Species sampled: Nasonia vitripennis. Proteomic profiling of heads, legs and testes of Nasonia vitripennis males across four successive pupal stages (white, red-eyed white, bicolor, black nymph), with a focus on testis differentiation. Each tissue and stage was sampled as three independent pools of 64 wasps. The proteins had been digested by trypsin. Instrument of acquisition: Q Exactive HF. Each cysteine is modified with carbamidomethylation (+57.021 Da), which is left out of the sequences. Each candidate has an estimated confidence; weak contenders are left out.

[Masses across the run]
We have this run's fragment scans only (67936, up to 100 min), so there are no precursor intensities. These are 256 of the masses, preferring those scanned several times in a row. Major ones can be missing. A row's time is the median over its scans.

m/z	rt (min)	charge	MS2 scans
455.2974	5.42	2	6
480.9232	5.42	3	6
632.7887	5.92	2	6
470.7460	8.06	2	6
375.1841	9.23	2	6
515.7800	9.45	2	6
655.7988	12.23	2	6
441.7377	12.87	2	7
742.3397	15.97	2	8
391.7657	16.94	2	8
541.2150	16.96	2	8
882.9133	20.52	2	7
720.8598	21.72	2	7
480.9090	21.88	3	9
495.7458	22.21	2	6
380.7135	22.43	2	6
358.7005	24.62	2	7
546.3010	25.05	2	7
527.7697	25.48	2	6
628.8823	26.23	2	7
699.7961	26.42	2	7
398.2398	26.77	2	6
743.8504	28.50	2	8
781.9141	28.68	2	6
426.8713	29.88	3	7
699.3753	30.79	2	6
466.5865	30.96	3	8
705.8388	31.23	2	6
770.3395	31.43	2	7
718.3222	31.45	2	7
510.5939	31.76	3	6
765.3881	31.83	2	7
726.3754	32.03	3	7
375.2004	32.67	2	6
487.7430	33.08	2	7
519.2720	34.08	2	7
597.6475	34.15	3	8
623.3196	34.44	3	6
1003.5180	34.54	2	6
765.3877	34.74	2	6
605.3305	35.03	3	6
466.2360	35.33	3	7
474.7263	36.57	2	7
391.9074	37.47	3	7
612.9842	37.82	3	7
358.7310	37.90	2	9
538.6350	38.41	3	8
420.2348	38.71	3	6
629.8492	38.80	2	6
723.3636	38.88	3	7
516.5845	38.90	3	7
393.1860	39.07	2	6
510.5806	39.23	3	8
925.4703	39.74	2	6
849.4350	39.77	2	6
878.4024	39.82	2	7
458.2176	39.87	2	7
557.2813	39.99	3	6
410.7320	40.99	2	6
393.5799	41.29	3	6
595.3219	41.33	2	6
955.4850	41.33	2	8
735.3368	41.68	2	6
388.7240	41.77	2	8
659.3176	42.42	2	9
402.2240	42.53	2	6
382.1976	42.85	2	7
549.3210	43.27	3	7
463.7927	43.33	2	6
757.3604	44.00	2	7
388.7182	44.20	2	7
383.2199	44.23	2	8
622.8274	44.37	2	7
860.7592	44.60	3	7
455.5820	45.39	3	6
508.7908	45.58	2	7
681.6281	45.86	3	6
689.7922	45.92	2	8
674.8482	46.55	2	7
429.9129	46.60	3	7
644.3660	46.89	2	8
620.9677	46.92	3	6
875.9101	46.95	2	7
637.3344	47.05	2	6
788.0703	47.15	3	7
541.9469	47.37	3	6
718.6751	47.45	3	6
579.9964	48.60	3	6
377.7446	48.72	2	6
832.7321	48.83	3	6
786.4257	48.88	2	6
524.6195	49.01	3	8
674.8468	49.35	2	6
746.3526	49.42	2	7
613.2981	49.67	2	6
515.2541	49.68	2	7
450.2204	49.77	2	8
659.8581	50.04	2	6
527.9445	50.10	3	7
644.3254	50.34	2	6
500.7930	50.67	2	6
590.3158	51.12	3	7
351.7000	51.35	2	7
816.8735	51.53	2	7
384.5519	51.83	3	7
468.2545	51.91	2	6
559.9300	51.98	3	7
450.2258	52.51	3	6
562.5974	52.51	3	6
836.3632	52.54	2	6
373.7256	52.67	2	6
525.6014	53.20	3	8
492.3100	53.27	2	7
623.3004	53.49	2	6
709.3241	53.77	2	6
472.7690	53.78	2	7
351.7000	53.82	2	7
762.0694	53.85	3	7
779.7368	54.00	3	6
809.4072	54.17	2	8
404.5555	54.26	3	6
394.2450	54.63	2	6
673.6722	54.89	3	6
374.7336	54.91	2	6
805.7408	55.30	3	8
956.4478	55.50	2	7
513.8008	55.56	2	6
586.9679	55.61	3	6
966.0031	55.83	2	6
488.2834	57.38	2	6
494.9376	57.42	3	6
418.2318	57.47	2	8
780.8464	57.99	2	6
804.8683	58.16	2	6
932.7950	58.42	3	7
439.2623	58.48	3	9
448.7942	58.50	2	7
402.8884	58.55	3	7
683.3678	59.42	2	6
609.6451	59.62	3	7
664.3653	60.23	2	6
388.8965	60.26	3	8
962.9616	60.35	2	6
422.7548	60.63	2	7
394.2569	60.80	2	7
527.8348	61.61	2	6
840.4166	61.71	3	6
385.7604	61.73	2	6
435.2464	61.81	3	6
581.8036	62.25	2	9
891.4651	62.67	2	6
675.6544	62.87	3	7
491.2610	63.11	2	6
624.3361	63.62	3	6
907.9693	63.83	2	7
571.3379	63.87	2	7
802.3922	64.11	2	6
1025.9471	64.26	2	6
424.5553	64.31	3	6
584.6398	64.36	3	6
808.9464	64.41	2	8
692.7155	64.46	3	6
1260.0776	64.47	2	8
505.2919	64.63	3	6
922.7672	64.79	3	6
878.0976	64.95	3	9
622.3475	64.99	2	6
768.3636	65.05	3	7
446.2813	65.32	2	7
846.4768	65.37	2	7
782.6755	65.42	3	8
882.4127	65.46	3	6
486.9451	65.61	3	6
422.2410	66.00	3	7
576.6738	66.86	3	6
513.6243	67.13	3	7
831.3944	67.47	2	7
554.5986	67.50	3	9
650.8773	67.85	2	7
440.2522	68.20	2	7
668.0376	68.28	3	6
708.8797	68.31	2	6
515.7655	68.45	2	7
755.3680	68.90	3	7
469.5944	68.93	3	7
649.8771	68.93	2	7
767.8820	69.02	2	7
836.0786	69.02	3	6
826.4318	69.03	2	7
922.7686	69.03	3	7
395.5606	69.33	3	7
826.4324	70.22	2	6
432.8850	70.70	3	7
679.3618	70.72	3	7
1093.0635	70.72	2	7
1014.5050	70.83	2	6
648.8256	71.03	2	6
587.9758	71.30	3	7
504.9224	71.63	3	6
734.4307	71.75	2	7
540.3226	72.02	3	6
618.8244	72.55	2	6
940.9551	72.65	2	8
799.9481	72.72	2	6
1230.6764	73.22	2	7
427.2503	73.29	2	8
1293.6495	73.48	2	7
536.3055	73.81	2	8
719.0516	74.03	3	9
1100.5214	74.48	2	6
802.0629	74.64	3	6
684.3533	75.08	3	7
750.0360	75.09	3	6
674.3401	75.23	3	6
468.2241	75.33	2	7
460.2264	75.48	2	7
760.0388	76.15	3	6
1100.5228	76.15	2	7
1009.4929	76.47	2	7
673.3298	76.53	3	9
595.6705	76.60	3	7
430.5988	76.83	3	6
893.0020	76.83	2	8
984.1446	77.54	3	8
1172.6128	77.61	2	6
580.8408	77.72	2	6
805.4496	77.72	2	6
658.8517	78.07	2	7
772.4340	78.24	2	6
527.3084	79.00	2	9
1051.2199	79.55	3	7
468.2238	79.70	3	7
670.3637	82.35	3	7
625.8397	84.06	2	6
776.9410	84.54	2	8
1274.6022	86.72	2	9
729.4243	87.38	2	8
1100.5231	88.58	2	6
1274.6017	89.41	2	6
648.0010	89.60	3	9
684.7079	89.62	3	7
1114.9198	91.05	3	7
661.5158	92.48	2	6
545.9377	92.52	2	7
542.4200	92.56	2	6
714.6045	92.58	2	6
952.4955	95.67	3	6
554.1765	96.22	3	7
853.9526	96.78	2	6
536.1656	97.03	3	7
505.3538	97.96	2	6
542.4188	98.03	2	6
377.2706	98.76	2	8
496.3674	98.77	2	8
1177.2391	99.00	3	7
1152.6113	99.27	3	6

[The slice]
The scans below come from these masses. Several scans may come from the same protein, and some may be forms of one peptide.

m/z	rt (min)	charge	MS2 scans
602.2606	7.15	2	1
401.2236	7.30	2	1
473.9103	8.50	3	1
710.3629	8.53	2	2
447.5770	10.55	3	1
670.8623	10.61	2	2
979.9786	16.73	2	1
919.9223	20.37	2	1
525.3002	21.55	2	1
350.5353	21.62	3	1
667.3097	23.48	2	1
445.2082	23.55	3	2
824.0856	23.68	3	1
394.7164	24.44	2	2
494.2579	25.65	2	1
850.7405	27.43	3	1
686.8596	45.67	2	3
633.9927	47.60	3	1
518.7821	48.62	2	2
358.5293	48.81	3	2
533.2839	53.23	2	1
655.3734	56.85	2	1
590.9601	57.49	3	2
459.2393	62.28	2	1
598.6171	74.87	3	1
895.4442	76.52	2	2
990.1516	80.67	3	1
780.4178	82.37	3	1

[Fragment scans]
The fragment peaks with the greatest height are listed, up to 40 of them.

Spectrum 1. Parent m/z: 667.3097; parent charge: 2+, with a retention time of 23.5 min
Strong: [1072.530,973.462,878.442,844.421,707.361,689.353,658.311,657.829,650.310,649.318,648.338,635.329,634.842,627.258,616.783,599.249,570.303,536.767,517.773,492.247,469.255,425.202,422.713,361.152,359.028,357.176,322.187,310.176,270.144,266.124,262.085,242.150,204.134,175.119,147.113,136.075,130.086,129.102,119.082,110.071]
Rank 1: TCVEHHTFFR
Confidence in the match: 99%
Annotated peaks: 707.361 [y5] | 262.085 [b2] | 844.421 [y6] | 973.462 [y7] | 175.119 [y1] | 570.303 [y4] | 110.071 [H immonium] | 1072.530 [y8] | 536.767 [y8²⁺] | 422.713 [y6²⁺] | 361.152 [b3] | 616.783 [y9²⁺] | 469.255 [y3] | 627.258 [b5] | 322.187 [y2] | 689.353 [y5-H2O]

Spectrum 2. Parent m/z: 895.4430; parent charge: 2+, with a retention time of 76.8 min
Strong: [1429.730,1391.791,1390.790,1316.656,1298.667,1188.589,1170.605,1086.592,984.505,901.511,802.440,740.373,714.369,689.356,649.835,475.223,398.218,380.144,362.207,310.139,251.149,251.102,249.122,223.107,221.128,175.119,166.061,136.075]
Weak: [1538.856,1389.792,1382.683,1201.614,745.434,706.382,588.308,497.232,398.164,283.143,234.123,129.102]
Rank 1: FYPPDPAQLQEDITR
Confidence in the match: 90%
Annotated peaks: 740.373 [y13²⁺] | 1170.605 [y10] | 984.505 [y8-H2O] | 310.139 [internal PPD] | 175.119 [y1] | 136.075 [Y immonium] | 1382.683 [y12] | 283.143 [a2]

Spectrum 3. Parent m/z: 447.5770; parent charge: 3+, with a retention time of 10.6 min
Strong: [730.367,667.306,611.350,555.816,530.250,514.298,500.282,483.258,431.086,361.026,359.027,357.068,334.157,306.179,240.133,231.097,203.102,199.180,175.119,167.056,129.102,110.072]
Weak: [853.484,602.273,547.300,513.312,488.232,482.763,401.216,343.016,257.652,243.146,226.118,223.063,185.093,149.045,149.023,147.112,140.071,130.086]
Rank 1: TEKENKPPIER
Confidence in the match: 99%
Annotated peaks: 611.350 [y5] | 306.179 [y5²⁺] | 514.298 [y4] | 203.102 [a2] | 555.816 [y9²⁺] | 175.119 [y1] | 231.097 [b2] | 500.282 [internal KENK] | 483.258 [y8-NH3²⁺] | 730.367 [b6] | 257.652 [y4²⁺] | 547.300 [y9-NH3²⁺] | 488.232 [b4] | 482.763 [y8-H2O²⁺] | 602.273 [b5] | 243.146 [internal NK] | 853.484 [y7]

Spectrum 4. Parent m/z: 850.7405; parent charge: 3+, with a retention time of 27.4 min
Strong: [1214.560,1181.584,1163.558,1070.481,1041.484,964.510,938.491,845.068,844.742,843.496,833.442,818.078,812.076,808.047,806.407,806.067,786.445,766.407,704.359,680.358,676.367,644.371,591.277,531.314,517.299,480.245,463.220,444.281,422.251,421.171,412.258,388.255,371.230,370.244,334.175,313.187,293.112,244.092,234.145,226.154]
Rank 1: KPSVGPAETANENGTSS(ph)PSKSPLSK
Confidence in the match: 65%
Competing matches: KPSVGPAETANENGTS(ph)SPSKSPLSK [10%]; KPSVGPAETANENGT(ph)SSPSKSPLSK [10%]
Annotated peaks, assuming the first: 845.068 [parent-NH3³⁺] | 591.277 [y11-NH3²⁺] | 531.314 [y5] | 444.281 [y4] | 244.092 [internal NE] | 843.496 [y8] | 226.154 [b2] | 818.078 [parent-H3PO4³⁺] | 844.742 [parent-H2O³⁺] | 234.145 [y2] | 422.251 [y8²⁺] | 766.407 [b8] | 808.047 [y24³⁺] | 412.258 [b4] | 1163.558 [b12-H2O] | 938.491 [b10] | 1181.584 [b12] | 313.187 [b3] | 1041.484 [y20²⁺]

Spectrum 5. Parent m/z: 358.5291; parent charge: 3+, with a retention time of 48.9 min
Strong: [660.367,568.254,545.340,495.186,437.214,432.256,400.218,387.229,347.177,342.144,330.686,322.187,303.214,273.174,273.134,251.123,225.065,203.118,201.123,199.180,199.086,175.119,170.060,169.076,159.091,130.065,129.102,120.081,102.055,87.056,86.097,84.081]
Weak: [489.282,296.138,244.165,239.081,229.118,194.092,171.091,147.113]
Rank 1: NWLDLEKR
Confidence in the match: 99%
Annotated peaks: 86.097 [L/I immonium] | 387.229 [y6²⁺] | 303.214 [y2] | 175.119 [y1] | 273.174 [y4²⁺] | 660.367 [y5] | 432.256 [y3] | 87.056 [a1] | 330.686 [y5²⁺] | 159.091 [W immonium] | 545.340 [y4] | 273.134 [a2] | 84.081 [K-NH3 immonium] | 102.055 [E immonium] | 201.123 [internal LD-CO] | 229.118 [internal LD]

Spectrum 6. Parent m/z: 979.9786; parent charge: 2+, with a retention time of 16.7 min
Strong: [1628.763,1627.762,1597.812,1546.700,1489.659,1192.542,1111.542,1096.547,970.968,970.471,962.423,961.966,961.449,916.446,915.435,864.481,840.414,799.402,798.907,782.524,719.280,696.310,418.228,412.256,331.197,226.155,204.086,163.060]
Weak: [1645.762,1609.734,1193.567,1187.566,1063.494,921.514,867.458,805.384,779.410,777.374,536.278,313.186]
Rank 1: KPSVGPAETANENGTSSPSK picked at isotope +1
Confidence in the match: 99%
Annotated peaks: 970.968 [parent-NH3²⁺] | 331.197 [y3] | 970.471 [parent-H2O²⁺] | 1546.700 [y16] | 226.155 [b2] | 915.435 [y19²⁺] | 1628.763 [b17 M+1] | 1489.659 [y15] | 418.228 [y4] | 1627.762 [b17] | 412.256 [b4] | 1192.542 [y12] | 313.186 [b3] | 777.374 [y8] | 1609.734 [b17-H2O] | 1645.762 [y17] | 867.458 [b9] | 805.384 [b17-H2O²⁺]

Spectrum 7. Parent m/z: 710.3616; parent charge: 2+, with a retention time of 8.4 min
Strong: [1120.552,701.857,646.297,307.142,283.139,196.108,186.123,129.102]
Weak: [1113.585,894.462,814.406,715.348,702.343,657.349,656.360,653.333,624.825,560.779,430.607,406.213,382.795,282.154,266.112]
Rank 1: NGKPETHHLVCK
Confidence in the match: 99%
Annotated peaks: 1120.552 [y9] | 129.102 [y1-H2O] | 283.139 [b3-NH3] | 307.142 [y2] | 186.123 [internal GK] | 701.857 [parent-NH3²⁺] | 560.779 [y9²⁺] | 282.154 [b3-H2O] | 406.213 [y3] | 1113.585 [b10] | 653.333 [y11²⁺] | 656.360 [y5] | 715.348 [internal PETHHL] | 624.825 [y10²⁺] | 894.462 [y7]

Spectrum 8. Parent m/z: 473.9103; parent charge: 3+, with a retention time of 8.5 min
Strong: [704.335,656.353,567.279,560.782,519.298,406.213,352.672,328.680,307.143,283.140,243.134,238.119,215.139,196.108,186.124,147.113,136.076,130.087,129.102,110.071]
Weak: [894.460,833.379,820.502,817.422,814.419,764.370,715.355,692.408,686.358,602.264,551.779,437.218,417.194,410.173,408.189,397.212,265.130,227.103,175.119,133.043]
The same neutral mass as scan 7, in a different charge state and at about the same time. The peaks in common include scan 7's y2, y3, y5, y7 and y9²⁺.
Rank 1: NGKPETHHLVCK
Confidence in the match: 99%
Annotated peaks: 129.102 [y1-H2O] | 560.782 [y9²⁺] | 110.071 [H immonium] | 307.143 [y2] | 147.113 [y1] | 656.353 [y5] | 328.680 [y5²⁺] | 283.140 [b3-NH3] | 186.124 [internal GK] | 130.087 [y1-NH3] | 519.298 [y4] | 406.213 [y3] | 551.779 [y9-H2O²⁺] | 227.103 [internal PE] | 894.460 [y7] | 715.355 [internal PETHHL] | 764.370 [b7] | 602.264 [internal PETHH] | 133.043 [C(cam) immonium]

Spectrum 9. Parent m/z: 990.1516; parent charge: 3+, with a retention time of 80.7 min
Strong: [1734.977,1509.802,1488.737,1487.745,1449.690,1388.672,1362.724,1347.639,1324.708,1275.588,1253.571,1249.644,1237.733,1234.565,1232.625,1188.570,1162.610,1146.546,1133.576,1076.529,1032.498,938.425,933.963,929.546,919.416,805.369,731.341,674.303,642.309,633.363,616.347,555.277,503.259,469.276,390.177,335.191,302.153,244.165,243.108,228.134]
Rank 1: MGLAGGDKFDSQASIVLENLNYSGYSTK picked at isotope +3
Confidence in the match: 90%
Annotated peaks: 674.303 [b14-H2O²⁺] | 919.416 [y8] | 1275.588 [y11] | 1146.546 [y10] | 1388.672 [y12] | 642.309 [y6] | 1488.737 [y13 M+1] | 805.369 [y7] | 731.341 [b15-NH3²⁺] | 555.277 [y5] | 1032.498 [y9] | 1487.745 [y13] | 335.191 [y3] | 302.153 [b3]

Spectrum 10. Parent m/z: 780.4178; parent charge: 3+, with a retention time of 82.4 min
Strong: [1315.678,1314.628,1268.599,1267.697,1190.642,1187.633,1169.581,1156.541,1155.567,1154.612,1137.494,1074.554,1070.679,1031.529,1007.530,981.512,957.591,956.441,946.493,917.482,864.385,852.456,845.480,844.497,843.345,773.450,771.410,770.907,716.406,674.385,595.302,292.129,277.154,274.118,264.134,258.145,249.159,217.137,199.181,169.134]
Rank 1: HLTDPGENFGSLILAVNVNVTK picked at isotope +1
Confidence in the match: 90%
Annotated peaks: 844.497 [y8] | 957.591 [y9] | 773.450 [y7] | 1268.599 [b12] | 1137.494 [b11-H2O] | 864.385 [b8] | 674.385 [y6] | 258.145 [internal GSL] | 274.118 [internal FGS-H2O] | 292.129 [internal FGS]

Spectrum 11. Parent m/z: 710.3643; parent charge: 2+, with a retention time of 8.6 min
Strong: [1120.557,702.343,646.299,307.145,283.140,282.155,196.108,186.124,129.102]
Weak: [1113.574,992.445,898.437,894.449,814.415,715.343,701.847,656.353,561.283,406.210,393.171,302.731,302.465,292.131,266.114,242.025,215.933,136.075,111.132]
Same neutral mass as scan 8, in a different charge state and at about the same time. Shared peaks include that scan's y2, y3, y5 and y7.
Rank 1: NGKPETHHLVCK
Confidence in the match: 90%
Annotated peaks: 1120.557 [y9] | 129.102 [y1-H2O] | 283.140 [b3-NH3] | 307.145 [y2] | 186.124 [internal GK] | 282.155 [b3-H2O] | 701.847 [parent-NH3²⁺] | 1113.574 [b10] | 894.449 [y7] | 406.210 [y3] | 656.353 [y5]

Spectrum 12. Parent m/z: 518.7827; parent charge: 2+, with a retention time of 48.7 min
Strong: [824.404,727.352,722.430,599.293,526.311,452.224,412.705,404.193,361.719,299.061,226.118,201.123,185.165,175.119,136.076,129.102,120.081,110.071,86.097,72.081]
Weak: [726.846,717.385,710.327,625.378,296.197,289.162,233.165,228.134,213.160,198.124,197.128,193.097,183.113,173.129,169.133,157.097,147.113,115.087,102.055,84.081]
Rank 1: LVPQFYGGR
Confidence in the match: 99%
Annotated peaks: 86.097 [L/I immonium] | 412.705 [y7²⁺] | 599.293 [y5] | 185.165 [a2] | 72.081 [V immonium] | 824.404 [y7] | 226.118 [internal PQ] | 136.076 [Y immonium] | 727.352 [y6] | 175.119 [y1] | 404.193 [y7-NH3²⁺] | 452.224 [y4] | 120.081 [F immonium] | 213.160 [b2] | 169.133 [internal VP-CO] | 198.124 [internal PQ-CO] | 710.327 [y6-NH3] | 197.128 [internal VP] | 289.162 [y3]

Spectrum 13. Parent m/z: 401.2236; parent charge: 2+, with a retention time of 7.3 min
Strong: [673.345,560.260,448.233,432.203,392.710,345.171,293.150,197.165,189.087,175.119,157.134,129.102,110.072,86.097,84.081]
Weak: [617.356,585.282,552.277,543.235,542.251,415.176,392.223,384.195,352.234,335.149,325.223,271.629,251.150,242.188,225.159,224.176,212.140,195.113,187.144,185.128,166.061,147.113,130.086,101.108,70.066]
Rank 1: KLDSPNK
Confidence in the match: 40%
Annotated peaks: 129.102 [y1-H2O] | 84.081 [K-NH3 immonium] | 560.260 [y5] | 86.097 [L/I immonium] | 392.710 [parent-NH3²⁺] | 673.345 [y6] | 543.235 [y5-NH3] | 101.108 [a1] | 392.223 [parent-H2O²⁺] | 147.113 [y1] | 70.066 [P immonium] | 271.629 [y5-H2O²⁺] | 242.188 [b2] | 130.086 [y1-NH3] | 542.251 [y5-H2O] | 225.159 [b2-NH3] | 224.176 [b2-H2O]

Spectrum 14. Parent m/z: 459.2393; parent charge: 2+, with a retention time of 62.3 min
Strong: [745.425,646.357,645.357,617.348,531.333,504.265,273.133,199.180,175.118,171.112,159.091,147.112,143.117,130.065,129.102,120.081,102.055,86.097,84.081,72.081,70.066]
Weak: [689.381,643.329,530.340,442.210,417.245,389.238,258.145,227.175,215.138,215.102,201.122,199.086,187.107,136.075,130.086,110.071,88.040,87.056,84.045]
Compared with scan 5, the neutral mass is about 156.10 Da lighter. Moved by the same mass: scan 5's y2 to 147.112 (y1 here), y4 to 389.238 (y3 here), y5 to 504.265 (y4 here).
Rank 1: NWLDLEK
Confidence in the match: 99%
Annotated peaks: 86.097 [L/I immonium] | 273.133 [a2] | 129.102 [y1-H2O] | 617.348 [y5] | 147.112 [y1] | 84.081 [K-NH3 immonium] | 504.265 [y4] | 159.091 [W immonium] | 102.055 [E immonium] | 130.086 [y1-NH3] | 88.040 [D immonium] | 84.045 [E-H2O immonium] | 389.238 [y3] | 87.056 [a1] | 258.145 [y2-H2O]

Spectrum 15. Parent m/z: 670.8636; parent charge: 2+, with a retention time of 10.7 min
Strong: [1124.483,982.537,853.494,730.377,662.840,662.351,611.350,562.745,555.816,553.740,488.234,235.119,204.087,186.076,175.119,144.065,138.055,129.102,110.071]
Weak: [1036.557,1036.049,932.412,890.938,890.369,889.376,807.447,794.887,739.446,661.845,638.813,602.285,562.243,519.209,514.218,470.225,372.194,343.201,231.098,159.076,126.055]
Same neutral mass as scan 3, in a different charge state and at about the same time. The peaks in common include scan 3's b2, b4, b5, b6, y1, y5, y7 and y9²⁺.
Rank 1: TEKENKPPIER
Confidence in the match: 99%
Annotated peaks: 611.350 [y5] | 555.816 [y9²⁺] | 982.537 [y8] | 175.119 [y1] | 853.494 [y7] | 662.351 [parent-NH3²⁺] | 730.377 [b6] | 488.234 [b4] | 739.446 [y6] | 602.285 [b5] | 661.845 [parent-H2O²⁺] | 231.098 [b2] | 470.225 [b4-H2O]

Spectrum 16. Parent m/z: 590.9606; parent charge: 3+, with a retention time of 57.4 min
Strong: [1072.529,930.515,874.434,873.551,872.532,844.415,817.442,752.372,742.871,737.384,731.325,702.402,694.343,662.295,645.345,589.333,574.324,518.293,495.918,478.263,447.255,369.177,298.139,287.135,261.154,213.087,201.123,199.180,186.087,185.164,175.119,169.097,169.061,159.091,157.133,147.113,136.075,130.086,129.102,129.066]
Rank 1: GQTPAEAELHYLENAK
Confidence in the match: 90%
Annotated peaks: 129.102 [y1-H2O] | 186.087 [b2] | 742.871 [y13²⁺] | 136.075 [Y immonium] | 147.113 [y1] | 737.384 [y6] | 694.343 [y12²⁺] | 874.434 [y7] | 169.061 [b2-NH3] | 201.123 [y2-NH3] | 130.086 [y1-NH3] | 287.135 [b3] | 574.324 [y5] | 298.139 [internal PAE] | 369.177 [internal PAEA]

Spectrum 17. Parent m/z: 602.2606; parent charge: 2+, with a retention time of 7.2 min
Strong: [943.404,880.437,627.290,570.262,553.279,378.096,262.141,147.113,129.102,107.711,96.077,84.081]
Rank 1: M(ox)DDAKPHMDK
Confidence in the match: 90%
Annotated peaks: 129.102 [y1-H2O] | 627.290 [y5] | 570.262 [parent-CH4SO²⁺] | 147.113 [y1] | 378.096 [b3] | 84.081 [K-NH3 immonium] | 262.141 [y2]

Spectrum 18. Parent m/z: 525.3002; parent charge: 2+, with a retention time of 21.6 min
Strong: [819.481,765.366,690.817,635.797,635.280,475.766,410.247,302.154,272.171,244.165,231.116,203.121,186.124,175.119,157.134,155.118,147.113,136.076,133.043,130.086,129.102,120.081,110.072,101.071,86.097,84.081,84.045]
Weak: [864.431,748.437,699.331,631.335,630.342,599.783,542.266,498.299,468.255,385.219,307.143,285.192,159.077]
Rank 1: VMALHITHK
Confidence in the match: 99%
Annotated peaks: 129.102 [y1-H2O] | 203.121 [a2] | 84.081 [K-NH3 immonium] | 86.097 [L/I immonium] | 147.113 [y1] | 819.481 [y7] | 231.116 [b2] | 475.766 [y8²⁺] | 302.154 [b3] | 130.086 [y1-NH3] | 110.072 [H immonium] | 410.247 [y7²⁺] | 385.219 [y3] | 748.437 [y6] | 498.299 [y4]

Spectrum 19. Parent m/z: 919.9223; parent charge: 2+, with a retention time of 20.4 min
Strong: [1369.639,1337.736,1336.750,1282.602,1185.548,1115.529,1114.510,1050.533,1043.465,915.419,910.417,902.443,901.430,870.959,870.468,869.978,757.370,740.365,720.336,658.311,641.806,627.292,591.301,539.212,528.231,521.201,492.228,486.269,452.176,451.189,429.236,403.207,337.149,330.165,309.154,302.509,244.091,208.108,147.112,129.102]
Rank 1: unknown

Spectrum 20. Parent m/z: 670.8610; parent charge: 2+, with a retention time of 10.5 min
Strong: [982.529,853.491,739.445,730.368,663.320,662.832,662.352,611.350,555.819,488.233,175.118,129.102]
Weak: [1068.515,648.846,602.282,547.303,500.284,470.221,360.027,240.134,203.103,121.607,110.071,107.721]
Same neutral mass as scan 3, at another charge and at about the same time. Recurring here: that scan's b4, b5, b6, y1, y5, y7 and y9²⁺.
Rank 1: TEKENKPPIER
Confidence in the match: 99%
Annotated peaks: 611.350 [y5] | 555.819 [y9²⁺] | 662.352 [parent-NH3²⁺] | 982.529 [y8] | 175.118 [y1] | 853.491 [y7] | 488.233 [b4] | 739.445 [y6] | 730.368 [b6] | 203.103 [a2] | 602.282 [b5] | 470.221 [b4-H2O] | 500.284 [internal KENK] | 547.303 [y9-NH3²⁺]

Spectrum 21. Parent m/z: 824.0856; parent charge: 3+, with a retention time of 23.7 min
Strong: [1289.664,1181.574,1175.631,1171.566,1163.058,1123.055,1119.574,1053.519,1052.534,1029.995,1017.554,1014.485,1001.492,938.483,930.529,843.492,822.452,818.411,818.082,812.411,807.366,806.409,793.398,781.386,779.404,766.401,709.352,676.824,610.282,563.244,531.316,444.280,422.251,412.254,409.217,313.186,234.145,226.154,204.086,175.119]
Rank 1: KPSVGPAETANENGTSSPSKSPLSK
Confidence in the match: 99%
Annotated peaks: 818.411 [parent-NH3³⁺] | 843.492 [y8] | 818.082 [parent-H2O³⁺] | 1017.554 [y10] | 444.280 [y4] | 1029.995 [y21²⁺] | 234.145 [y2] | 226.154 [b2] | 930.529 [y9] | 422.251 [y8²⁺] | 1175.631 [y12] | 531.316 [y5] | 1181.574 [b12] | 938.483 [b10] | 1123.055 [y23²⁺] | 1001.492 [y20²⁺] | 1171.566 [y24²⁺] | 766.401 [b8] | 1289.664 [y13] | 412.254 [b4] | 1052.534 [b11] | 676.824 [b14²⁺] | 793.398 [y16-H2O²⁺] | 781.386 [y24³⁺] | 313.186 [b3] | 1163.058 [y24-NH3²⁺] | 1053.519 [b22-H2O²⁺]

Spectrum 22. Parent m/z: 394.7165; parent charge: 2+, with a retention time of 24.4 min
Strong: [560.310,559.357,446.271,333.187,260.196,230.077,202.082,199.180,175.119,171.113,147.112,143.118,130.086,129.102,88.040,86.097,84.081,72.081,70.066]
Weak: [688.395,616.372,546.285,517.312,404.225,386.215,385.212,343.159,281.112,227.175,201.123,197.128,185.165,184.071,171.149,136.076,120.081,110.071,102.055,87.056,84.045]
Rank 1: NDIITGR
Confidence in the match: 95%
Annotated peaks: 86.097 [L/I immonium] | 446.271 [y4] | 230.077 [b2] | 333.187 [y3] | 175.119 [y1] | 559.357 [y5] | 202.082 [a2] | 88.040 [D immonium] | 87.056 [a1] | 343.159 [b3]

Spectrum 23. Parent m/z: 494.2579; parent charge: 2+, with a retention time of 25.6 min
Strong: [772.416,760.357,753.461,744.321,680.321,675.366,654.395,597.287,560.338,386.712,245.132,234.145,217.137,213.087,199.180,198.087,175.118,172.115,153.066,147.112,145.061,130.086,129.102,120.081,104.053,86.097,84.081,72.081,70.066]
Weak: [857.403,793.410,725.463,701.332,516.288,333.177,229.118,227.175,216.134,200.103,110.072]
Rank 1: GSAPDVNSIK
Confidence in the match: 95%
Annotated peaks: 86.097 [L/I immonium] | 386.712 [y7²⁺] | 129.102 [y1-H2O] | 772.416 [y7] | 198.087 [b3-H2O] | 147.112 [y1] | 675.366 [y6] | 70.066 [P immonium] | 72.081 [V immonium] | 84.081 [K-NH3 immonium] | 130.086 [y1-NH3] | 560.338 [y5] | 213.087 [internal PD] | 145.061 [b2]
Likely interfering peptide: MLM(ox)TYGEK/2 at m/z 494.73, with 245.132 [b2] | 333.177 [y3] | 597.287 [y5] | 744.321 [y6] | 857.403 [y7]

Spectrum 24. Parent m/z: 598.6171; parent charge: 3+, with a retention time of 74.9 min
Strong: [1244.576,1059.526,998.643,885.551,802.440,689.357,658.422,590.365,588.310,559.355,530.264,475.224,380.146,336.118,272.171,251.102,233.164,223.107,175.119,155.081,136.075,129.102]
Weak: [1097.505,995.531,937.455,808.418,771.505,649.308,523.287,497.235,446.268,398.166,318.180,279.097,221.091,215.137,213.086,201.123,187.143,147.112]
Rank 1: DYFGLIYEDKYDPR
Confidence in the match: 90%
Annotated peaks: 272.171 [y2] | 251.102 [a2] | 136.075 [Y immonium] | 175.119 [y1] | 1244.576 [b10] | 398.166 [a3] | 279.097 [b2] | 213.086 [internal DP] | 318.180 [internal FGL]

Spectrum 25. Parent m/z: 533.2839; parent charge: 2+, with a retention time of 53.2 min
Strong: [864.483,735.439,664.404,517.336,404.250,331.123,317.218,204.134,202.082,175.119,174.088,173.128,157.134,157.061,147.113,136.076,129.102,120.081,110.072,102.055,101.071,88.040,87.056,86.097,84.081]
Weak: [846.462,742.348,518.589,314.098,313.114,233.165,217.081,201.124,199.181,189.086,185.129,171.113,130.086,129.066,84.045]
Rank 1: NSEAFLSIGK
Confidence in the match: 99%
Annotated peaks: 86.097 [L/I immonium] | 735.439 [y7] | 202.082 [b2] | 404.250 [y4] | 120.081 [F immonium] | 129.102 [y1-H2O] | 174.088 [a2] | 204.134 [y2] | 664.404 [y6] | 102.055 [E immonium] | 87.056 [a1] | 173.128 [internal LS-CO] | 517.336 [y5] | 147.113 [y1] | 84.081 [K-NH3 immonium] | 864.483 [y8] | 317.218 [y3] | 331.123 [b3] | 130.086 [y1-NH3] | 84.045 [E-H2O immonium] | 201.124 [internal LS] | 217.081 [internal SE] | 313.114 [b3-H2O] | 189.086 [internal SE-CO] | 171.113 [internal IG] | 314.098 [b3-NH3]

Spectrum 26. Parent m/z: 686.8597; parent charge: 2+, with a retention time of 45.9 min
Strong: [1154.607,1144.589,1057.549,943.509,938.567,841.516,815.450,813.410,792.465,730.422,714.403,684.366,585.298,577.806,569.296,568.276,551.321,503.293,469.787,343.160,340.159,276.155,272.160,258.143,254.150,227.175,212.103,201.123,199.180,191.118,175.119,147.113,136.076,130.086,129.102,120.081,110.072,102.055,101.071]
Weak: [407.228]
Rank 1: FAPNQTPELVEK
Confidence in the match: 99%
Annotated peaks: 129.102 [y1-H2O] | 577.806 [y10²⁺] | 714.403 [y6] | 147.113 [y1] | 120.081 [F immonium] | 815.450 [y7] | 340.159 [internal PNQ] | 569.296 [y10-NH3²⁺] | 191.118 [a2] | 1057.549 [y9] | 130.086 [y1-NH3] | 102.055 [E immonium] | 943.509 [y8] | 1154.607 [y10] | 101.071 [Q immonium] | 276.155 [y2] | 258.143 [y2-H2O]
Likely interfering peptide: KNDINVEVDADLNLNNKK/3 at m/z 686.03, with 503.293 [y4] | 585.298 [b5] | 684.366 [b6] | 730.422 [y6] | 813.410 [b7] | 1144.589 [y10]

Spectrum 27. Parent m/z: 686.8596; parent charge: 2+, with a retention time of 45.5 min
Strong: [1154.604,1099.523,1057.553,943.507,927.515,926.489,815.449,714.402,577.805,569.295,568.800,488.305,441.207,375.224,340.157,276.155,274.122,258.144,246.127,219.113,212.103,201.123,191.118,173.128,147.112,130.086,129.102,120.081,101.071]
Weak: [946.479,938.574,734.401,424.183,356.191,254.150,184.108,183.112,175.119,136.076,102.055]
Same precursor as scan 26 and at about the same time. Recurring here: that scan's y1, y2, y6, y7, y8, y9, y10 and y10²⁺.
Rank 1: FAPNQTPELVEK
Confidence in the match: 99%
Annotated peaks: 577.805 [y10²⁺] | 714.402 [y6] | 212.103 [internal PN] | 815.449 [y7] | 129.102 [y1-H2O] | 120.081 [F immonium] | 569.295 [y10-NH3²⁺] | 1057.553 [y9] | 147.112 [y1] | 191.118 [a2] | 943.507 [y8] | 1154.604 [y10] | 926.489 [y8-NH3] | 441.207 [internal PNQT] | 276.155 [y2] | 568.800 [y10-H2O²⁺] | 101.071 [Q immonium] | 258.144 [y2-H2O] | 219.113 [b2] | 130.086 [y1-NH3] | 375.224 [y3] | 488.305 [y4] | 102.055 [E immonium] | 184.108 [internal PN-CO]

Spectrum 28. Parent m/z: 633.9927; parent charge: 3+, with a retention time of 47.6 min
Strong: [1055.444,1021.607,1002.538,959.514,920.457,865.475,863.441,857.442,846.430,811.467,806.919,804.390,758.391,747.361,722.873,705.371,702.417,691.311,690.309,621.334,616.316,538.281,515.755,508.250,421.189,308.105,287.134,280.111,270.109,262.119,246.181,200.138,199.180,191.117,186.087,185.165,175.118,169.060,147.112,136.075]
Rank 1: GQTPAEAELHYLENAKK picked at isotope +1
Confidence in the match: 99%
Annotated peaks: 806.919 [y14²⁺] | 186.087 [b2] | 147.112 [y1] | 169.060 [b2-NH3] | 287.134 [b3] | 857.442 [y15²⁺] | 865.475 [y7] | 136.075 [Y immonium] | 538.281 [y14³⁺] | 758.391 [y13²⁺] | 1002.538 [y8] | 722.873 [y12²⁺] | 270.109 [b3-NH3] | 702.417 [y6]

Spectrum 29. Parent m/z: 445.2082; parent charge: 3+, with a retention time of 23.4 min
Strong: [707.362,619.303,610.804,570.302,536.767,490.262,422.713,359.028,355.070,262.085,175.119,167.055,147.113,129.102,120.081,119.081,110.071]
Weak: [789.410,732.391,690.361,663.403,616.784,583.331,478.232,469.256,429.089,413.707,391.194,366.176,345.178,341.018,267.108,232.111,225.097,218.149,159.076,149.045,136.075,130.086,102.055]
Same neutral mass as scan 1, at another charge and at about the same time. The peaks in common include scan 1's b2, y1, y3, y4, y5, y6²⁺, y8²⁺ and y9²⁺.
Rank 1: TCVEHHTFFR
Confidence in the match: 99%
Annotated peaks: 110.071 [H immonium] | 175.119 [y1] | 707.362 [y5] | 570.302 [y4] | 422.713 [y6²⁺] | 536.767 [y8²⁺] | 120.081 [F immonium] | 262.085 [b2] | 616.784 [y9²⁺] | 102.055 [E immonium] | 478.232 [y7-H2O²⁺] | 469.256 [y3] | 413.707 [y6-H2O²⁺] | 345.178 [y5-H2O²⁺] | 366.176 [internal VEH]

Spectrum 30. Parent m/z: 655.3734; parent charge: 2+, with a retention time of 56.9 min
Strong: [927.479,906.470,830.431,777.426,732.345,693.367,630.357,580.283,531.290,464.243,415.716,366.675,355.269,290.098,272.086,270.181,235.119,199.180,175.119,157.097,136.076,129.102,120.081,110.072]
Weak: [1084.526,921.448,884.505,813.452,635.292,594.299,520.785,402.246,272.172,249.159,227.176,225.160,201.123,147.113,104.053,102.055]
Rank 1: VGILPHLGSNFR
Confidence in the match: 99%
Annotated peaks: 927.479 [y8] | 464.243 [y8²⁺] | 270.181 [b3] | 129.102 [a2] | 415.716 [y7²⁺] | 693.367 [y6] | 580.283 [y5] | 235.119 [internal PH] | 175.119 [y1] | 120.081 [F immonium] | 830.431 [y7] | 110.072 [H immonium] | 157.097 [b2] | 199.180 [internal IL-CO] | 520.785 [y9²⁺] | 227.176 [internal IL]

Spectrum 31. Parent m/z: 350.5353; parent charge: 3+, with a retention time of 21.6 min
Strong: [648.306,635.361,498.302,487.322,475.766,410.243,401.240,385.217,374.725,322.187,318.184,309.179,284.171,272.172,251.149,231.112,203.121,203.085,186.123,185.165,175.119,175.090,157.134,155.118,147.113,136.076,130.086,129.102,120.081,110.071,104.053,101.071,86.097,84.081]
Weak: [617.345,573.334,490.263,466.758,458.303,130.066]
Same neutral mass as scan 18, in a different charge state and at about the same time. Shared peaks include that scan's b2, y1, y3, y4, y7²⁺ and y8²⁺.
Rank 1: VMALHITHK
Confidence in the match: 99%
Annotated peaks: 86.097 [L/I immonium] | 129.102 [y1-H2O] | 84.081 [K-NH3 immonium] | 147.113 [y1] | 110.071 [H immonium] | 203.121 [a2] | 130.086 [y1-NH3] | 318.184 [y5²⁺] | 104.053 [M immonium] | 410.243 [y7²⁺] | 309.179 [y5-H2O²⁺] | 475.766 [y8²⁺] | 385.217 [y3] | 203.085 [internal MA] | 498.302 [y4] | 635.361 [y5] | 175.090 [internal MA-CO] | 231.112 [b2] | 401.240 [y7-H2O²⁺] | 322.187 [internal ALH] | 374.725 [y6²⁺] | 284.171 [y2] | 251.149 [internal LH] | 466.758 [y8-H2O²⁺] | 617.345 [y5-H2O]

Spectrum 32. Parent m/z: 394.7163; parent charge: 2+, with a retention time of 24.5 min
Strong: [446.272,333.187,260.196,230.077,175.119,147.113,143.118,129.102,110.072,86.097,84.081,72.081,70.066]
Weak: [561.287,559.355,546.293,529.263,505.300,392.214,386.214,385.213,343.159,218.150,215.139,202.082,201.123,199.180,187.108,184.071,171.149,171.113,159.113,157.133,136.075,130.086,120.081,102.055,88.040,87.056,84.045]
Same precursor as scan 22 and at about the same time. The peaks in common include that scan's b2, b3, y1, y3, y4 and y5.
Rank 1: NDIITGR
Confidence in the match: 98%
Annotated peaks: 86.097 [L/I immonium] | 446.272 [y4] | 230.077 [b2] | 175.119 [y1] | 333.187 [y3] | 559.355 [y5] | 202.082 [a2] | 88.040 [D immonium] | 87.056 [a1] | 343.159 [b3]

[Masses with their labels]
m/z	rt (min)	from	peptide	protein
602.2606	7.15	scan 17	M(ox)DDAKPHMDK	CHK kinase-like domain-containing protein (A0A7M7IU12)
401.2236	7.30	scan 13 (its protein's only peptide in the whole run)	KLDSPNK (only a guess)	P21-activated protein kinase-interacting protein 1-like (A0A7M7G8A8), if the peptide is right (rests on one peptide)
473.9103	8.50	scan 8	NGKPETHHLVCK	CHK kinase-like domain-containing protein (A0A7M7IU12)
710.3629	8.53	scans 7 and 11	NGKPETHHLVCK	CHK kinase-like domain-containing protein (A0A7M7IU12)
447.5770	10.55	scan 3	TEKENKPPIER	CHK kinase-like domain-containing protein (A0A7M7IU12)
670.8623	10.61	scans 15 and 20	TEKENKPPIER	CHK kinase-like domain-containing protein (A0A7M7IU12)
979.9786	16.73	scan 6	KPSVGPAETANENGTSSPSK picked at isotope +1	Moesin/ezrin/radixin homolog 1 (A0A7M7G4M0)
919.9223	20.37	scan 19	not assigned	-
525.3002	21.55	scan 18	VMALHITHK	Moesin/ezrin/radixin homolog 1 (A0A7M7G4M0)
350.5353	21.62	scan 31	VMALHITHK	Moesin/ezrin/radixin homolog 1 (A0A7M7G4M0)
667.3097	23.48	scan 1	TCVEHHTFFR	Moesin/ezrin/radixin homolog 1 (A0A7M7G4M0)
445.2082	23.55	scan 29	TCVEHHTFFR	Moesin/ezrin/radixin homolog 1 (A0A7M7G4M0)
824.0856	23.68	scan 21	KPSVGPAETANENGTSSPSKSPLSK	Moesin/ezrin/radixin homolog 1 (A0A7M7G4M0)
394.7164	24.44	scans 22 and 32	NDIITGR	Moesin/ezrin/radixin homolog 1 (A0A7M7G4M0)
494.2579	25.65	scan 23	GSAPDVNSIK	CHK kinase-like domain-containing protein (A0A7M7IU12)
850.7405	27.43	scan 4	KPSVGPAETANENGTSS(ph)PSKSPLSK (site uncertain)	Moesin/ezrin/radixin homolog 1 (A0A7M7G4M0)
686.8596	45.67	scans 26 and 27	FAPNQTPELVEK	Moesin/ezrin/radixin homolog 1 (A0A7M7G4M0)
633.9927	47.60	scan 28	GQTPAEAELHYLENAKK picked at isotope +1	Moesin/ezrin/radixin homolog 1 (A0A7M7G4M0)
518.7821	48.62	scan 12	LVPQFYGGR	CHK kinase-like domain-containing protein (A0A7M7IU12)
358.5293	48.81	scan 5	NWLDLEKR	Moesin/ezrin/radixin homolog 1 (A0A7M7G4M0)
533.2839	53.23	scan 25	NSEAFLSIGK	CHK kinase-like domain-containing protein (A0A7M7IU12)
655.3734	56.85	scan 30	VGILPHLGSNFR	Moesin/ezrin/radixin homolog 1 (A0A7M7G4M0)
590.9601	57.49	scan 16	GQTPAEAELHYLENAK	Moesin/ezrin/radixin homolog 1 (A0A7M7G4M0)
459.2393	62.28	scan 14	NWLDLEK	Moesin/ezrin/radixin homolog 1 (A0A7M7G4M0)
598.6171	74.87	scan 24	DYFGLIYEDKYDPR	Moesin/ezrin/radixin homolog 1 (A0A7M7G4M0)
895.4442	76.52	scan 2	FYPPDPAQLQEDITR	Moesin/ezrin/radixin homolog 1 (A0A7M7G4M0)
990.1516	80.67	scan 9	MGLAGGDKFDSQASIVLENLNYSGYSTK picked at isotope +3	CHK kinase-like domain-containing protein (A0A7M7IU12)
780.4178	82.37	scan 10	HLTDPGENFGSLILAVNVNVTK picked at isotope +1	CHK kinase-like domain-containing protein (A0A7M7IU12)

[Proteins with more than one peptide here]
- Scans 1, 2, 4, 5, 6, 14, 16, 18, 21, 22, 24, 26, 27, 28, 29, 30, 31 and 32: 13 peptides of Moesin/ezrin/radixin homolog 1 (A0A7M7G4M0). These scans cover residues 6-30, 73-94, 112-126, 135-141, 179-216, 303-312 and 322-333 of its 1969 residues.
- Scans 3, 7, 8, 9, 10, 11, 12, 15, 17, 20, 23 and 25: 8 peptides of CHK kinase-like domain-containing protein (A0A7M7IU12). These scans cover residues 34-67, 116-152, 222-231, 242-252 and 370-389 of its 412 residues.